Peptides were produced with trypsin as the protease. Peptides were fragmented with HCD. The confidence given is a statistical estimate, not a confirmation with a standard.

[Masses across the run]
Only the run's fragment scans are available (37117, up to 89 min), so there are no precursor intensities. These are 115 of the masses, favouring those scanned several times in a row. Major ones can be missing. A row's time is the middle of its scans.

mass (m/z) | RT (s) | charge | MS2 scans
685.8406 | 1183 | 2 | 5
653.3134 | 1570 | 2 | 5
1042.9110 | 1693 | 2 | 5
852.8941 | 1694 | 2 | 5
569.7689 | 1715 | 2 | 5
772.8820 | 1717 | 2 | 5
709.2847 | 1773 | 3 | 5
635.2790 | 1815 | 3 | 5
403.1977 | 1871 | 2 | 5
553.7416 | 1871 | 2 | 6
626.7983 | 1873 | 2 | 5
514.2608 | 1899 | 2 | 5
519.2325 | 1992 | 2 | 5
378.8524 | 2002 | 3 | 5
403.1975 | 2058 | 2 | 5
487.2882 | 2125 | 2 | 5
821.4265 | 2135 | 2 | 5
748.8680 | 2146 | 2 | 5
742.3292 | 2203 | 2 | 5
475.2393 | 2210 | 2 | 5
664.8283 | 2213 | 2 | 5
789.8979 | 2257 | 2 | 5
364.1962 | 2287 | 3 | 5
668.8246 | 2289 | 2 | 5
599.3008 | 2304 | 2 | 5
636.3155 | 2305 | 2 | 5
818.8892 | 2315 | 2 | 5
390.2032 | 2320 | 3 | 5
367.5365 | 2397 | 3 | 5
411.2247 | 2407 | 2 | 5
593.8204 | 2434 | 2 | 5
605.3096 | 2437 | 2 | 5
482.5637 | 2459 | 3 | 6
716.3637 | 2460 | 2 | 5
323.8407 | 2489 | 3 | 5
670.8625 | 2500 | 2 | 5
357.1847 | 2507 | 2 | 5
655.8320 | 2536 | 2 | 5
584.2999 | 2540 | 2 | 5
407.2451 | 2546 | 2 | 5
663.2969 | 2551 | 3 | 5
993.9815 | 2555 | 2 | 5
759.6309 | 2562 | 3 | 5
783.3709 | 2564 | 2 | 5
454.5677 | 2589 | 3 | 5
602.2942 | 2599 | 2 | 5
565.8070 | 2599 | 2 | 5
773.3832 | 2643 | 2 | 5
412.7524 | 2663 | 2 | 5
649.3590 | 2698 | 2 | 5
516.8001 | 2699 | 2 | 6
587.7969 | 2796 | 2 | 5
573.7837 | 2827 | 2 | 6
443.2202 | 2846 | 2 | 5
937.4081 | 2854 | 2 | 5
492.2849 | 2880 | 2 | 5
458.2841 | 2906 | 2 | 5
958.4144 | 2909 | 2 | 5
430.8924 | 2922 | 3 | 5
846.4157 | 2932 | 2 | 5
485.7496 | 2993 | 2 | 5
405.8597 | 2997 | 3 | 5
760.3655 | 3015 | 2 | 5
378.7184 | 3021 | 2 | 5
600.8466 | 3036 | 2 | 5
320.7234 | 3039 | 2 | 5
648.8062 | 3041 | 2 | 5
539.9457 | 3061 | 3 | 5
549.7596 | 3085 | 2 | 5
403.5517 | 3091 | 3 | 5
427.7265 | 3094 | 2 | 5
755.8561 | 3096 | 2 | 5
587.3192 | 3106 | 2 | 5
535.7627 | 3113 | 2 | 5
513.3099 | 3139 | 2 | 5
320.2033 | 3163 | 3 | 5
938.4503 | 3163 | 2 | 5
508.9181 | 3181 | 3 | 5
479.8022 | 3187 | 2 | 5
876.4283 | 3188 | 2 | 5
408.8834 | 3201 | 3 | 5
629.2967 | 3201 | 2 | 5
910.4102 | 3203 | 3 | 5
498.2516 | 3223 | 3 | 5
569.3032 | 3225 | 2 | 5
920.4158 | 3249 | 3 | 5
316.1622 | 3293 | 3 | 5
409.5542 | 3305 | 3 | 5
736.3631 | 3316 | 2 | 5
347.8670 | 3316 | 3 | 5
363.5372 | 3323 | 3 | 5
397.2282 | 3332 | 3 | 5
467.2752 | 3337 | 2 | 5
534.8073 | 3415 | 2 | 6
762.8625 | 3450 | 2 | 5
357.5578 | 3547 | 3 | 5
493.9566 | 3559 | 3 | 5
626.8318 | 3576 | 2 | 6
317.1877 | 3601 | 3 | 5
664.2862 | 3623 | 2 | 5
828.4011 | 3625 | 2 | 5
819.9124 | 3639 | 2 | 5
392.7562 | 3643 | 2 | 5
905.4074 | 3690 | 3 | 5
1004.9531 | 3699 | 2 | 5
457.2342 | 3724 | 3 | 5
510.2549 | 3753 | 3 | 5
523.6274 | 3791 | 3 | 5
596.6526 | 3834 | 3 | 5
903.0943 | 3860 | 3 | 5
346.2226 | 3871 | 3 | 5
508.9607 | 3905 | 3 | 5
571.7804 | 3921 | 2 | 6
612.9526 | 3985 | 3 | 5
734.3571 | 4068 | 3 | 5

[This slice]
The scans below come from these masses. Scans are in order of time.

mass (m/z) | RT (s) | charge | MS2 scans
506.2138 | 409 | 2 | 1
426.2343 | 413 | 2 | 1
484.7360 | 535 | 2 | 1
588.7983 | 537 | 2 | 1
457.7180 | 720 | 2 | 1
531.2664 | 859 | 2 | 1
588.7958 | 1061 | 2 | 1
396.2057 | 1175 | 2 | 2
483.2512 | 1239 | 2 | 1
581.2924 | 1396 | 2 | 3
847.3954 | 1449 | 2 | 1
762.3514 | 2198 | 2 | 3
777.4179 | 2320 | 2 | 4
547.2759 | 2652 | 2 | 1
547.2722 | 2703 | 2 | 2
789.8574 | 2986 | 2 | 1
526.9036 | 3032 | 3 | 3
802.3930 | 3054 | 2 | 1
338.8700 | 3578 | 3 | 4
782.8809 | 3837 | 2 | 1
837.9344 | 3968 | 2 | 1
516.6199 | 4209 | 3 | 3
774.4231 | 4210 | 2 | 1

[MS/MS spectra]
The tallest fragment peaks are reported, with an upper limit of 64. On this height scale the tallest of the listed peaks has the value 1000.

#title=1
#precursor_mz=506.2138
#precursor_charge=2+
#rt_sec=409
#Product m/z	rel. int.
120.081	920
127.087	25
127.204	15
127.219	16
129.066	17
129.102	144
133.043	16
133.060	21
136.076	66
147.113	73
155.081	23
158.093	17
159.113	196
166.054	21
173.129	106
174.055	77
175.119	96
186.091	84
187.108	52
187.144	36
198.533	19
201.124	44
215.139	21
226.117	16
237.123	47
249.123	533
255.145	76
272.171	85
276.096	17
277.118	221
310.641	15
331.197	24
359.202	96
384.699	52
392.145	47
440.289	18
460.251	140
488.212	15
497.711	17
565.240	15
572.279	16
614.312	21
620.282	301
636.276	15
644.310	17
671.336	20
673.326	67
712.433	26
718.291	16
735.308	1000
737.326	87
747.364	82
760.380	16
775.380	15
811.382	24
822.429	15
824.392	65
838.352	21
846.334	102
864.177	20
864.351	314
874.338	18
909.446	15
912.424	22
Hits: {"FEDC(cam)TSPR": "very strong"}
Identified fragments: y6 735.308, immonium F 120.081, a2 249.123, y7 864.351, y5 620.282, b2 277.118, y4 460.251, y7-H2O 846.334, y1 175.119, y3 359.202, y2 272.171, y2-NH3 255.145, b3 392.145, y1-NH3 158.093, immonium C(cam) 133.043, y5++ 310.641

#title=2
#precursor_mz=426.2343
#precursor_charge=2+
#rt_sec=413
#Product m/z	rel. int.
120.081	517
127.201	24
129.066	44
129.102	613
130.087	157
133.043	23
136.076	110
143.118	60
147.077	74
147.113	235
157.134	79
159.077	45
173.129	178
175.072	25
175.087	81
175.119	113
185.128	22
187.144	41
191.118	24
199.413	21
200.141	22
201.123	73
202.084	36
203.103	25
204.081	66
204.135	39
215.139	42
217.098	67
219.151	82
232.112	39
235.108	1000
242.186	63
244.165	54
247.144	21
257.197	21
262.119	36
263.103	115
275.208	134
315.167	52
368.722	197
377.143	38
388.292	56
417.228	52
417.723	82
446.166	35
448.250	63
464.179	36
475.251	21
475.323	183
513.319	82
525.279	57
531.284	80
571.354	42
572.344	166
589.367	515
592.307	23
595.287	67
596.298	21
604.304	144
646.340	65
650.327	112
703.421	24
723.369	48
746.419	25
Hits: {"DFNSLKK": "very strong"}
Identified fragments: a2 235.108, y1-H2O 129.102, immonium F 120.081, y5 589.367, y1 147.113, y6++ 368.722, y4 475.323, int SL-CO 173.129, y5-NH3 572.344, y1-NH3 130.087, y2 275.208, b2 263.103, prec-NH3++ 417.723, int SL 201.123, int LK 242.186, y3 388.292, int NSL 315.167, prec-H2O++ 417.228, y5-H2O 571.354, b3 377.143, int NS 202.084, int FN 262.119, b4 464.179, b4-H2O 446.166, y2-H2O 257.197

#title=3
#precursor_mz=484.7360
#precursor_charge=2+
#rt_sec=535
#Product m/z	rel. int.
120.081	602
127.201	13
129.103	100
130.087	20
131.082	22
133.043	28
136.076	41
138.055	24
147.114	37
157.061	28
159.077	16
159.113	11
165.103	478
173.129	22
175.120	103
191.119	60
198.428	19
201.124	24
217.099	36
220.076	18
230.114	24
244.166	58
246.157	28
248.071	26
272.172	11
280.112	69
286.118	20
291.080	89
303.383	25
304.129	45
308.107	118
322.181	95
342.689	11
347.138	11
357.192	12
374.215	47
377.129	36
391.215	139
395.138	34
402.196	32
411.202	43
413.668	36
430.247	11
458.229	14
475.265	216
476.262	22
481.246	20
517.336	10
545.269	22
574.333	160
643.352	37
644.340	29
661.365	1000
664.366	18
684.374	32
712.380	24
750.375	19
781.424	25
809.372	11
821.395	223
Hits: {"FC(cam)SVTQAR": "very strong"}
Identified fragments: y6 661.365, immonium F 120.081, y7 821.395, y4 475.265, y5 574.333, b2 308.107, y1 175.120, y6-H2O++ 322.181, a2 280.112, y3 374.215, y7++ 411.202, y6-H2O 643.352, b3-H2O 377.129, b3 395.138, y7-H2O++ 402.196, y6-NH3 644.340, y2 246.157, immonium C(cam) 133.043, int C(cam)S 248.071, int TQ 230.114, int VT 201.124, int VT-CO 173.129, int C(cam)S-CO 220.076, y3-NH3 357.192, int C(cam)SV 347.138

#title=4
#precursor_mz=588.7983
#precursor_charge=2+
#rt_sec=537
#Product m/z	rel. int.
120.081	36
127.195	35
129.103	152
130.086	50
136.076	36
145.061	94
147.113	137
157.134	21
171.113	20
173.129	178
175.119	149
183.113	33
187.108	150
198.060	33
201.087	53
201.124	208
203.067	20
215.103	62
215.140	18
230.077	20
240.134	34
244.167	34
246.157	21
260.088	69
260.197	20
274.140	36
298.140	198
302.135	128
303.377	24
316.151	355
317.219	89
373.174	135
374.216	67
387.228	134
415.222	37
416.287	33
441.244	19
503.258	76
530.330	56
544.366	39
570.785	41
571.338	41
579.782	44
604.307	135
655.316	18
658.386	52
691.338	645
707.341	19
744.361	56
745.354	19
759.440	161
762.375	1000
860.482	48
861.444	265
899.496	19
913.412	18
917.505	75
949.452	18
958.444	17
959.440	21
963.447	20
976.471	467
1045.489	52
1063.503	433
Hits: {"ISDVASTEQAR": "very strong"}
Identified fragments: y7 762.375, y6 691.338, y9 976.471, y10 1063.503, b3 316.151, y8 861.444, b2 201.124, b3-H2O 298.140, a2 173.129, int DV-CO 187.108, y1 175.119, y7-NH3++ 373.174, y5 604.307, a4 387.228, int SDV 302.135, y4 503.258, y3 374.216, int DV 215.103, y7-H2O 744.361, y10-H2O 1045.489, b4 415.222, b2-H2O 183.113, y2 246.157, y9-NH3 959.440, int SD 203.067, int VA 171.113, y7-NH3 745.354

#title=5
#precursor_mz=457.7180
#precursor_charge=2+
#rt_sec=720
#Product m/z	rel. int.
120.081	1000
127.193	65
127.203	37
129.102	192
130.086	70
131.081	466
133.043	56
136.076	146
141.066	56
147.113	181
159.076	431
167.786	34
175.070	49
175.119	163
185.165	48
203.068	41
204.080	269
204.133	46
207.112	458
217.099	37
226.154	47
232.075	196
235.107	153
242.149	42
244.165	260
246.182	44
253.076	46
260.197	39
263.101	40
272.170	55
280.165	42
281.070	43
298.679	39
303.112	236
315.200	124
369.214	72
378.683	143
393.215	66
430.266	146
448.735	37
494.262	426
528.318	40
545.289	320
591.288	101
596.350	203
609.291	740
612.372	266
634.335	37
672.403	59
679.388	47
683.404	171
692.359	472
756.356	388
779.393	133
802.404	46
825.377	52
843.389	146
Hits: {"ASFDTM(ox)VK": "very strong"}
Identified fragments: immonium F 120.081, y5 609.291, y6-CH4SO 692.359, a2 131.081, int SF-CO 207.112, b2 159.076, y4 494.262, y6 756.356, y5-CH4SO 545.289, y1-H2O 129.102, y1 147.113, int SF 235.107, y4-CH4SO 430.266, y7 843.389, y6++ 378.683, y7-CH4SO 779.393, y5-H2O 591.288, y1-NH3 130.086, y3 393.215, b2-H2O 141.066, y7-H2O 825.377, y2 246.182, int FD 263.101, int SF-H2O 217.099

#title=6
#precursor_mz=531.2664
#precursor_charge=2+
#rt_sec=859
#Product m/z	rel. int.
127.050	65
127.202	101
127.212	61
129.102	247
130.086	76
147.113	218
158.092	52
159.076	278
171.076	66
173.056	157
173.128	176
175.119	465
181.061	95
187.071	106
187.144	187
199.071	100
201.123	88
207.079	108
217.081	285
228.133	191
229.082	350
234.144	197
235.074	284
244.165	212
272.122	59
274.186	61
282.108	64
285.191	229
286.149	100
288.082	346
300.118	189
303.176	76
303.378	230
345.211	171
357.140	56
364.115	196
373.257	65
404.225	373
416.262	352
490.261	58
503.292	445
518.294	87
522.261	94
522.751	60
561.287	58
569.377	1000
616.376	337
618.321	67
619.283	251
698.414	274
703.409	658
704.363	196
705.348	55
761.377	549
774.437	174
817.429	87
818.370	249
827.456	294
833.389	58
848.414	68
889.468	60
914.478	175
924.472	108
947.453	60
Hits: {"GDDASLVTQR": "very strong"}
Identified fragments: y6 703.409, y1 175.119, y4 503.292, y3 404.225, b3 288.082, y5 616.376, y7 774.437, b2 173.056, y2-NH3 286.149, prec-H2O++ 522.261, y2 303.176, prec-NH3++ 522.751, y8 889.468, y1-NH3 158.092

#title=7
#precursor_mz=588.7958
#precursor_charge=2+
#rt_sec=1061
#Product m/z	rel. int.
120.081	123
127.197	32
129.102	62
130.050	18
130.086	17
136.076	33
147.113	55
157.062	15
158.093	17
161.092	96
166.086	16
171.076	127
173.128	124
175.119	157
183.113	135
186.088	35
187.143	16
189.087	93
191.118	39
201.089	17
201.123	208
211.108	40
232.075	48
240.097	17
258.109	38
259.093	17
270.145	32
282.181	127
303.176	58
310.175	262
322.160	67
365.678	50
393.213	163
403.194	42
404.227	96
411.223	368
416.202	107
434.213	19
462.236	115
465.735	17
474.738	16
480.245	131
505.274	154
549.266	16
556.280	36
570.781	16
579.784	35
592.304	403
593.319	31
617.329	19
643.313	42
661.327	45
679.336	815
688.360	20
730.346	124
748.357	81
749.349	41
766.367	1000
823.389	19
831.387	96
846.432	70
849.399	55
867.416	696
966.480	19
Hits: {"(pyro)-QVVTSSSTTQR": "very strong"}
Identified fragments: y7 766.367, y6 679.336, y8 867.416, y5 592.304, b4 411.223, b3 310.175, int VT 201.123, b4-H2O 393.213, y1 175.119, y4 505.274, a2 183.113, b5-H2O 480.245, int TS-H2O 171.076, a3 282.181, int VT-CO 173.128, y3 404.227, int TS-CO 161.092, int TS 189.087, y7-H2O 748.357, y2 303.176, y8-H2O 849.399, y6-H2O 661.327, b2 211.108, y9 966.480, y8++ 434.213, y1-NH3 158.093, y9-H2O++ 474.738

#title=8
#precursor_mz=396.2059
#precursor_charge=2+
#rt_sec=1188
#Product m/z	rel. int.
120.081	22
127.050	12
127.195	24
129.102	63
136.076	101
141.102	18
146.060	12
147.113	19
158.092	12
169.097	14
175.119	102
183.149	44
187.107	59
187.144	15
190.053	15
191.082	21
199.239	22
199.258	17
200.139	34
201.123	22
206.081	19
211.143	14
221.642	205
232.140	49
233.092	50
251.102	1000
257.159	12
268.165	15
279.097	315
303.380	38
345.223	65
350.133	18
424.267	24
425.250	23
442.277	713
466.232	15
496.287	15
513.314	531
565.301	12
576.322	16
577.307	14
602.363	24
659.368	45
Hits: {"DYAPLGR": "very strong"}
Identified fragments: a2 251.102, y4 442.277, y5 513.314, b2 279.097, y4++ 221.642, y1 175.119, immonium Y 136.076, y3 345.223, y2 232.140, int PL-CO 183.149, y4-H2O 424.267, y4-NH3 425.250, int AP-CO 141.102, b3 350.133, y5-NH3 496.287, int PLG 268.165, int PL 211.143, int AP 169.097, y1-NH3 158.092, y5++ 257.159

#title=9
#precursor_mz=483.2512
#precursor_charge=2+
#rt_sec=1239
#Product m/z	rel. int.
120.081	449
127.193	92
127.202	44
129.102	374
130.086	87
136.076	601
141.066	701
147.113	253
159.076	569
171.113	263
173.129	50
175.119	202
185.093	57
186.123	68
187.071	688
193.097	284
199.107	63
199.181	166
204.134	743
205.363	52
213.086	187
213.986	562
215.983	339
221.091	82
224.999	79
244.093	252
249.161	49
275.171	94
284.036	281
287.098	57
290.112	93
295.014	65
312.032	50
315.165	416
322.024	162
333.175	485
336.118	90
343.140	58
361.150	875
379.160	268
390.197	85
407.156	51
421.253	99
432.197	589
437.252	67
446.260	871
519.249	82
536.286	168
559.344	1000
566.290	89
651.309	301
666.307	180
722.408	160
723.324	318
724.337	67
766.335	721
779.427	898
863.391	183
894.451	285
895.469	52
Hits: {"QDYLEIGK": "weak", "QDYLIEGK": "very weak"}
Two adjacent residues could be the other way round.
Identified fragments (best match): y5 559.344, y4 446.260, y2 204.134, immonium Y 136.076, y1-H2O 129.102, a3 379.160, y1 147.113, b2 244.093, y6 722.408, y1-NH3 130.086, y2-H2O 186.123, b3 407.156
Probably mixed in: TPDDDVFR/2 at m/z 482.72, with y1 175.119, b2 199.107, y3 421.253, y4 536.286, y5 651.309, y6 766.335, y7 863.391

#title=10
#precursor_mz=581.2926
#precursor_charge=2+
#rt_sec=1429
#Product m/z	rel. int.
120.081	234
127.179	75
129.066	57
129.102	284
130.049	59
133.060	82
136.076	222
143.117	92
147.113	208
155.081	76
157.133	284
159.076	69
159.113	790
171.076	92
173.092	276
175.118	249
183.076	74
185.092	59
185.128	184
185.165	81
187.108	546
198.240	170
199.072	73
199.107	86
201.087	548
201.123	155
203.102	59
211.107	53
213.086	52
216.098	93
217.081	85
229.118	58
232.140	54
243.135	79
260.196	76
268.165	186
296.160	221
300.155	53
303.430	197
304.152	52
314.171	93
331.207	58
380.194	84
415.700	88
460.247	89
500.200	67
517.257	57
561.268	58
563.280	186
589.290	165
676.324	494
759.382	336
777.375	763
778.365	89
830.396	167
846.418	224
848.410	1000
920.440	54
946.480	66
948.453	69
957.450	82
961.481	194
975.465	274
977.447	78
Hits: {"EAIATSEEVGR": "very strong"}
Identified fragments: y8 848.410, y7 777.375, b2 201.087, y6 676.324, int AI-CO 157.133, a2 173.092, y1 175.118, b3-H2O 296.160, y9 961.481, int AI 185.128, y8-H2O 830.396, y5 589.290, int EV-CO 201.123, b3 314.171, y4 460.247, y8-H2O++ 415.700, int SE 217.081, b2-H2O 183.076, int SE-H2O 199.072, int EV 229.118, y3 331.207, y2 232.140, int EV-H2O 211.107

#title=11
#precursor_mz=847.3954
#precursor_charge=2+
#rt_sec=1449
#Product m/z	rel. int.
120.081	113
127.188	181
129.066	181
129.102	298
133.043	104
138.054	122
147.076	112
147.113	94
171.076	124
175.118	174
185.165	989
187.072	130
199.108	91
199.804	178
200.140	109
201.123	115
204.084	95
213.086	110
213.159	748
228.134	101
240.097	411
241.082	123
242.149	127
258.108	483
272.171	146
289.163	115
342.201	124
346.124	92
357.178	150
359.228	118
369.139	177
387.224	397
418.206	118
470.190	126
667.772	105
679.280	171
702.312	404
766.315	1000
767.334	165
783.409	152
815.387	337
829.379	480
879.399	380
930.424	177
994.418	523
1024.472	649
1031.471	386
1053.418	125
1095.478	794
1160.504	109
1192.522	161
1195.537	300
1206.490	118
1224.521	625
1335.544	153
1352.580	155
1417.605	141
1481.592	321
Hits: {"IVEQETDISNM(ox)ENR": "strong"}
Identified fragments: y6 766.315, a2 185.165, y9 1095.478, b2 213.159, y10 1224.521, y8 994.418, int EQ 258.108, int EQ-H2O 240.097, y6-CH4SO 702.312, y9-CH4SO 1031.471, y7 879.399, b7 815.387, y12 1481.592, y8-CH4SO 930.424, y1 175.118, y5 679.280, y11 1352.580, y11-NH3 1335.544, int VEQ 357.178, b3 342.201, y3 418.206, y10-H2O 1206.490, y2 289.163, int IS 201.123, int ETD 346.124

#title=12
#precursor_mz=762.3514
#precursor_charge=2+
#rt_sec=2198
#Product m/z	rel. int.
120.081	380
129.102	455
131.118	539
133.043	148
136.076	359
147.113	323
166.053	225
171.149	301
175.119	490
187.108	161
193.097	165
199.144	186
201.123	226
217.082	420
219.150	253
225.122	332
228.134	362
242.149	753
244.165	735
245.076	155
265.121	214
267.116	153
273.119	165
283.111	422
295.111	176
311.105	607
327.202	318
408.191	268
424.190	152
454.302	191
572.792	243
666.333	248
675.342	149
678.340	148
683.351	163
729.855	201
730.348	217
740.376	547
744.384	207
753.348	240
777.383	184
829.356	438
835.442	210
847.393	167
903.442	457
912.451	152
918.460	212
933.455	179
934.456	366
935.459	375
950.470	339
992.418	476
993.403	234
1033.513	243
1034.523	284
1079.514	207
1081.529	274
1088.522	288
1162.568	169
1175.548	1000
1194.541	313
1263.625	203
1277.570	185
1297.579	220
Hits: {"TDLDEDYQQQLR": "strong"}
Identified fragments: y1 175.119, b2 217.082, immonium Y 136.076, y7 950.470, y9 1194.541, prec-H2O++ 753.348, y6 835.442, y8 1079.514

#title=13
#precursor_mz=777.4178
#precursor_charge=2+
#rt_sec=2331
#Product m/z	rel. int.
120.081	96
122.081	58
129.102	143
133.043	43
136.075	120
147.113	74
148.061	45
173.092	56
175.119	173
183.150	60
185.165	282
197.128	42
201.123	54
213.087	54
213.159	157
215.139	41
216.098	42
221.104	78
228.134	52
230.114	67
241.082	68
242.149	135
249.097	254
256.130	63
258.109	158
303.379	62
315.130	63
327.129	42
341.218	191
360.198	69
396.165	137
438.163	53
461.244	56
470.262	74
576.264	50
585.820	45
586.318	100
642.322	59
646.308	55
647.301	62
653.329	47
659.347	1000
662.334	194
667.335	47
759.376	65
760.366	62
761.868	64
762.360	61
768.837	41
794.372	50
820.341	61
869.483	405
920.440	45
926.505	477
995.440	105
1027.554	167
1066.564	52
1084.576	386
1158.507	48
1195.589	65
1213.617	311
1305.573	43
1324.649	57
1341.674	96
Hits: {"VIQEGTGPIPTTGQR": "very strong"}
Identified fragments: y6 659.347, y9 926.505, y8 869.483, y11 1084.576, y12 1213.617, a2 185.165, y13-H2O++ 662.334, b3 341.218, y1 175.119, y10 1027.554, int QE 258.109, b2 213.159, int IQ 242.149, y13 1341.674, b4 470.262, y3 360.198, int QE-CO 230.114, int TGP 256.130, int QEG 315.130, y6-NH3 642.322, y13-NH3 1324.649, y4 461.244, y11-H2O 1066.564, b7-H2O 667.335, int GTG 216.098

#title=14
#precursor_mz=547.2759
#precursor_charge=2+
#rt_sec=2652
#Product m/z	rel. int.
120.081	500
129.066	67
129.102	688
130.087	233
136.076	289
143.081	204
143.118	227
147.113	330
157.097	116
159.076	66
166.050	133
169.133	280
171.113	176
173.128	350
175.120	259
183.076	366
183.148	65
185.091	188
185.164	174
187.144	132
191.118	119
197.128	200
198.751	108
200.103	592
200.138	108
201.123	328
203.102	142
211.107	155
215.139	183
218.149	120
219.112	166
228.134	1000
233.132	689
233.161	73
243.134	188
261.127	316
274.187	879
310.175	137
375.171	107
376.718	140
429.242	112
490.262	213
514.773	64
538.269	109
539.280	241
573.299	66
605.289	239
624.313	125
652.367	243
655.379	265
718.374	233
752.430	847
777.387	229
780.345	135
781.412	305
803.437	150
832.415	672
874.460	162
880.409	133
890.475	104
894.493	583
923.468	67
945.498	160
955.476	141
Hits: {"M(ox)LNLDTDVR via the M+1 peak": "very strong"}
Identified fragments: y2 274.187, a2 233.132, y7 832.415, b2 261.127, y1 175.120, b5-CH4SO 539.280, y5 605.289, y6 718.374, y4 490.262, b2-CH4SO 197.128, y8 945.498, b3 375.171, prec-CH4SO++ 514.773

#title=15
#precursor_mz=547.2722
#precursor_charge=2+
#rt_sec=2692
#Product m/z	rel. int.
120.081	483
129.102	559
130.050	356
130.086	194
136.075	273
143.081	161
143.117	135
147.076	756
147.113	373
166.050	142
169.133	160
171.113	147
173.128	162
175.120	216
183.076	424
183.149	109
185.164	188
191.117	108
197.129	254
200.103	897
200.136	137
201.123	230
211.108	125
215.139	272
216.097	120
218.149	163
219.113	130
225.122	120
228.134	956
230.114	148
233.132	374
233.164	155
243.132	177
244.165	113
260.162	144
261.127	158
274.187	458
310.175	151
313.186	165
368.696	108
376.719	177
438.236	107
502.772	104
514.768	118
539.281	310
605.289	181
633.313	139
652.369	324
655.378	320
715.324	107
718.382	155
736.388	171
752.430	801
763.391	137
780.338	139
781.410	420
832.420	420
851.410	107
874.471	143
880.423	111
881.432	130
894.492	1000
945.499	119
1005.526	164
Hits: {"M(ox)LNLDTDVR via the M+1 peak": "strong"}
Identified fragments: y2 274.187, y7 832.420, a2 233.132, b5-CH4SO 539.281, b2-CH4SO 197.129, y1 175.120, y5 605.289, b2 261.127, y6 718.382, y8 945.499

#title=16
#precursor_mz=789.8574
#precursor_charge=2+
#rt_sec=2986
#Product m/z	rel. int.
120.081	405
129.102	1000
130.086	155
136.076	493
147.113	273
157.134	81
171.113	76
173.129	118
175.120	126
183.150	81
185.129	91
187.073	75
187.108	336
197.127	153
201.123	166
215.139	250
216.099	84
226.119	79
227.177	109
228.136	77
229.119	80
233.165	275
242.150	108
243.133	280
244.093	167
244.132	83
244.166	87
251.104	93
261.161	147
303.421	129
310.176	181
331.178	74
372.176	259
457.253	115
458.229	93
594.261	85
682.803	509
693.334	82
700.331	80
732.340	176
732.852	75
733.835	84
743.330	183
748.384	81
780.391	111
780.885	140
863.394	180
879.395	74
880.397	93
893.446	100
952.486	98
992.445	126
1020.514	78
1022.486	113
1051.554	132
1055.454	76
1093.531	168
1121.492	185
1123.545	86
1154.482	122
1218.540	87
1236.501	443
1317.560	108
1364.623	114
Hits: {"DVKDEEYNEFYK": "strong"}
Identified fragments: y1-H2O 129.102, y10++ 682.803, immonium Y 136.076, y9 1236.501, immonium F 120.081, a2 187.108, y1 147.113, y8 1121.492, y2 310.176, y6 863.394, y11++ 732.340, y1-NH3 130.086, y7 992.445, y3 457.253, y10 1364.623, b4 458.229, y5 700.331

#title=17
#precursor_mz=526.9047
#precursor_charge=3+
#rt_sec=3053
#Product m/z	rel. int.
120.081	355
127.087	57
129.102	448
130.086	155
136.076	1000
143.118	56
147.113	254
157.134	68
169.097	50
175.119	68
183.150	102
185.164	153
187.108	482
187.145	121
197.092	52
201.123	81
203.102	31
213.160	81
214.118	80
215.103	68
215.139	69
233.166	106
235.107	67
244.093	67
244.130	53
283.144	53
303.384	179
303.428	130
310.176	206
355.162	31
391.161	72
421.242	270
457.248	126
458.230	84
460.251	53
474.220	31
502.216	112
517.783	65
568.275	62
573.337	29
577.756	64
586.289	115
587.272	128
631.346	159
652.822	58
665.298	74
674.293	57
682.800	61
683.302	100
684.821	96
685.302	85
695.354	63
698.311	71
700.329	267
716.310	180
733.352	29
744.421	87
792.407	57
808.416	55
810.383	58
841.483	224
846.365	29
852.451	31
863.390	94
The same neutral mass as scan 16, at another charge. Recurring here: that scan's b4, y1, y2, y3, y5, y6 and y10++.
Hits: {"DVKDEEYNEFYK": "very strong"}
Identified fragments: immonium Y 136.076, a2 187.108, y1-H2O 129.102, immonium F 120.081, y5 700.329, y1 147.113, y2 310.176, b6 716.310, y1-NH3 130.086, b5 587.272, y3 457.248, y4 586.289, int KDEE 502.216, y5-NH3 683.302, y6 863.390, b4 458.230, int NEF 391.161, b2 215.103, int NE 244.093, y4-H2O 568.275, y10++ 682.800, y10-NH3++ 674.293, int KD 244.130, b2-H2O 197.092, y6-NH3 846.365

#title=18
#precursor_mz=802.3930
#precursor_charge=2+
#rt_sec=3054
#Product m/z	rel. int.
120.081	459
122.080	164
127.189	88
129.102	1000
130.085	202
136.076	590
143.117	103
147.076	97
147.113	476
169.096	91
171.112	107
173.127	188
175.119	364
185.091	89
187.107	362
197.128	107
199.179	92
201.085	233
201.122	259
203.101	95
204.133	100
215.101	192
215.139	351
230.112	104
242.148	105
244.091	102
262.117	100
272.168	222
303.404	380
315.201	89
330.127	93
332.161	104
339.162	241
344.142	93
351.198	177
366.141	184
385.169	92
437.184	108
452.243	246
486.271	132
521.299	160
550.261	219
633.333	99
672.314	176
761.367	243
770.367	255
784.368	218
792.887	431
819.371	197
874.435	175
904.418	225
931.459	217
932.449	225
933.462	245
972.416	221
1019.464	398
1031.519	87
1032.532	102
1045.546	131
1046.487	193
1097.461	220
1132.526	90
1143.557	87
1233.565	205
Hits: not identified

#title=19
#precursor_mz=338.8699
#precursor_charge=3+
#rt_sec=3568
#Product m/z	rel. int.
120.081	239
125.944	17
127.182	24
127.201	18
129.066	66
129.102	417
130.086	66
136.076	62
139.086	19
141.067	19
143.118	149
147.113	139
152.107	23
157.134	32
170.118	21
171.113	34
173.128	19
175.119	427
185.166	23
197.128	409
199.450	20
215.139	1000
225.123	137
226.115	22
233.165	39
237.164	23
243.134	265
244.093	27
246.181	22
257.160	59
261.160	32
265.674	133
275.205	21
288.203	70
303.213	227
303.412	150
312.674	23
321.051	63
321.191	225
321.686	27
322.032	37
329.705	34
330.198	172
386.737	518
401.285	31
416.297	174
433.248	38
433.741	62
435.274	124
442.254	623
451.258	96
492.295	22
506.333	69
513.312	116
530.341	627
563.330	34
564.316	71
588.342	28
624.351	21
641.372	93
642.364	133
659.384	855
Hits: {"IEIENLRK": "very strong"}
Identified fragments: a2 215.139, y5 659.384, y4 530.341, y7-H2O++ 442.254, y6++ 386.737, y1-H2O 129.102, b2 243.134, y2 303.213, y5-H2O++ 321.191, y3 416.297, y5++ 330.198, y1 147.113, b2-H2O 225.123, y4++ 265.674, y4-NH3 513.312, y7++ 451.258, y5-H2O 641.372, y1-NH3 130.086, y4-NH3++ 257.160, int EN 244.093, y5-NH3++ 321.686

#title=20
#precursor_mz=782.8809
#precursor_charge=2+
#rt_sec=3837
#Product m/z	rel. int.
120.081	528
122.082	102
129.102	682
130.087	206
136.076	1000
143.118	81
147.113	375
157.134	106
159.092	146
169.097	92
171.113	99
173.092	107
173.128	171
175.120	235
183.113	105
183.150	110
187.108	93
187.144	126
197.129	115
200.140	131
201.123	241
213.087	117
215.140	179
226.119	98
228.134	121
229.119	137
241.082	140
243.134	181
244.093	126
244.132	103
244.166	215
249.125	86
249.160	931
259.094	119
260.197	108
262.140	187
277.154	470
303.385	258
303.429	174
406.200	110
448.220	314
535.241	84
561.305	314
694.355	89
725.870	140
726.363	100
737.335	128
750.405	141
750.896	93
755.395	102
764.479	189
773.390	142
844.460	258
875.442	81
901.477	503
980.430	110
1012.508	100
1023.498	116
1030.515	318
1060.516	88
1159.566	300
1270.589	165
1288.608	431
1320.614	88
Hits: {"YLEEEGPSVLWDK": "very strong"}
Identified fragments: immonium Y 136.076, a2 249.160, y1-H2O 129.102, y8 901.477, b2 277.154, y11 1288.608, y1 147.113, y9 1030.515, y4 561.305, y3 448.220, y10 1159.566, y7 844.460, y1-NH3 130.087, y2 262.140, int LE 243.134, int LE-CO 215.140, y11-H2O 1270.589, immonium W 159.092, int EE-H2O 241.082, int EE 259.094, b3 406.200, y2-H2O 244.132, y9-H2O 1012.508, int SV 187.108, int SV-H2O 169.097, b4 535.241

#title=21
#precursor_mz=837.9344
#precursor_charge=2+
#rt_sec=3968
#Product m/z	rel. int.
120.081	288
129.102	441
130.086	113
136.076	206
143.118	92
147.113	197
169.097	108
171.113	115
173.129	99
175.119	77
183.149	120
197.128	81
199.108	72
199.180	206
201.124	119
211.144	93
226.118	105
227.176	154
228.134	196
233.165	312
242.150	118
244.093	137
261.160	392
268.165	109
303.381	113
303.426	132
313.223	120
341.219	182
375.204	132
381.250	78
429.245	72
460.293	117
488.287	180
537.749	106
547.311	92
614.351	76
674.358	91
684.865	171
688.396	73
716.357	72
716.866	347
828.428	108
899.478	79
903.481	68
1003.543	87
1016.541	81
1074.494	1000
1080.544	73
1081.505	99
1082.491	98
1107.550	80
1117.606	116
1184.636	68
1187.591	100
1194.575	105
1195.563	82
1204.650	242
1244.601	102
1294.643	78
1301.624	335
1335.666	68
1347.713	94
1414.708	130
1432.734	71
Hits: {"IFIGGLPDEADAESIK": "strong"}
Identified fragments: y10 1074.494, y1-H2O 129.102, b2 261.160, y13 1301.624, a2 233.165, immonium F 120.081, y1 147.113, int IGG 228.134, int IGGL 341.219, b5 488.287, int FIGG 375.204, y14 1414.708, a5 460.293, y1-NH3 130.086, int GLP 268.165, y10++ 537.749, y12 1244.601, y11 1187.591, y5 547.311

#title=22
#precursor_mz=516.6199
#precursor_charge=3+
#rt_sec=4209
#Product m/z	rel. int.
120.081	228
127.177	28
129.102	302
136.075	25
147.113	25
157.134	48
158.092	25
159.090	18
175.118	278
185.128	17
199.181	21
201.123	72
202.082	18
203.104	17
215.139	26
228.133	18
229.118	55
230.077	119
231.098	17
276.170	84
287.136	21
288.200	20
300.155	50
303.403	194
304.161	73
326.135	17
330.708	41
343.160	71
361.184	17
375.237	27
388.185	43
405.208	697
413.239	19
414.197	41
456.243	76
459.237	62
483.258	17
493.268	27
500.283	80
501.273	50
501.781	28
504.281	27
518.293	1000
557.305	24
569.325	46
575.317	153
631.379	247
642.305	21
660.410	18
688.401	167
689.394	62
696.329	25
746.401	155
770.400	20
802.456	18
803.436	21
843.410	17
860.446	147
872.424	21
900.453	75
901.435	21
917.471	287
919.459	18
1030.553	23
Hits: {"FKVEAINDLLTER": "very strong"}
Identified fragments: y4 518.293, y3 405.208, b8 917.471, y1 175.118, y5 631.379, immonium F 120.081, b6 688.401, y6 746.401, b5 575.317, y7 860.446, int ND 230.077, b2 276.170, y4-H2O 500.283, int INDL 456.243, y2 304.161, int VE-CO 201.123, int IND 343.160, b8++ 459.237, int VE 229.118, int VEA 300.155, int AI-CO 157.134, y3-NH3 388.185, int AIND 414.197, b3 375.237, b4 504.281, int LT 215.139, y1-NH3 158.092, b5-H2O 557.305, b9 1030.553, y2-NH3 287.136, int VEAI 413.239, int IN 228.133, a6 660.410, int ND-CO 202.082, int TE 231.098, int TE-CO 203.104, int AI 185.128

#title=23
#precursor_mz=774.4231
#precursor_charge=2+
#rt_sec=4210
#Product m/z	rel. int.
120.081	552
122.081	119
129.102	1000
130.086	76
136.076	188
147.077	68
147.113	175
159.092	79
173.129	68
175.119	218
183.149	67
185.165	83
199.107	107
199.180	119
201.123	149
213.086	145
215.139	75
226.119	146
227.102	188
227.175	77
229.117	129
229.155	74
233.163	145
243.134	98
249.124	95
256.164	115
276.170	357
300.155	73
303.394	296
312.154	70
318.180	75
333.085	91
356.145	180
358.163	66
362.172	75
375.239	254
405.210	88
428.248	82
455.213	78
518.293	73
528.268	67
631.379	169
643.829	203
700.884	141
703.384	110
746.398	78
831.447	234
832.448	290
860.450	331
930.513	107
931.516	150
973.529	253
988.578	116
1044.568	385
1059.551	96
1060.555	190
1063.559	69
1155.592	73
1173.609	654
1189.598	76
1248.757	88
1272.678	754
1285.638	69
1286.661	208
The same neutral mass as scan 22, in a different charge state and at about the same time. Recurring here: scan 22's b2, b3, y1, y3, y4, y5, y6 and y7.
Hits: {"FKVEAINDLLTER": "very strong"}
Identified fragments: y11 1272.678, y10 1173.609, immonium F 120.081, y9 1044.568, b2 276.170, y7 860.450, b3 375.239, y8 973.529, y1 175.119, y5 631.379, y12++ 700.884, y3 405.210, int KVEA 428.248, y6 746.398, y4 518.293, int VEA 300.155, y10-H2O 1155.592

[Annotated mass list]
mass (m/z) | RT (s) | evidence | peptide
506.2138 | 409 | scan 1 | FEDC(cam)TSPR
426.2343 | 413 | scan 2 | DFNSLKK
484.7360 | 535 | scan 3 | FC(cam)SVTQAR
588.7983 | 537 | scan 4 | ISDVASTEQAR
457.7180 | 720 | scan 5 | ASFDTM(ox)VK
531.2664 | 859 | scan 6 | GDDASLVTQR
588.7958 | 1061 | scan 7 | (pyro)-QVVTSSSTTQR
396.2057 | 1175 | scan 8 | DYAPLGR
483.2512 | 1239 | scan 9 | QDYLEIGK (uncertain)
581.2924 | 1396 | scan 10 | EAIATSEEVGR
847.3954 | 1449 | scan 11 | IVEQETDISNM(ox)ENR
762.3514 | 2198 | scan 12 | TDLDEDYQQQLR
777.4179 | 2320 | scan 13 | VIQEGTGPIPTTGQR
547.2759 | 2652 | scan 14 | M(ox)LNLDTDVR via the M+1 peak
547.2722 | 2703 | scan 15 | M(ox)LNLDTDVR via the M+1 peak
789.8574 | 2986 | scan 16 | DVKDEEYNEFYK
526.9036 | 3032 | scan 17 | DVKDEEYNEFYK
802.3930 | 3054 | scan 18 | unlabelled
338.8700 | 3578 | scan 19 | IEIENLRK
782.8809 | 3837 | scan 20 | YLEEEGPSVLWDK
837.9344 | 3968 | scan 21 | IFIGGLPDEADAESIK
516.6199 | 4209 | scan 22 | FKVEAINDLLTER
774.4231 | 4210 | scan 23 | FKVEAINDLLTER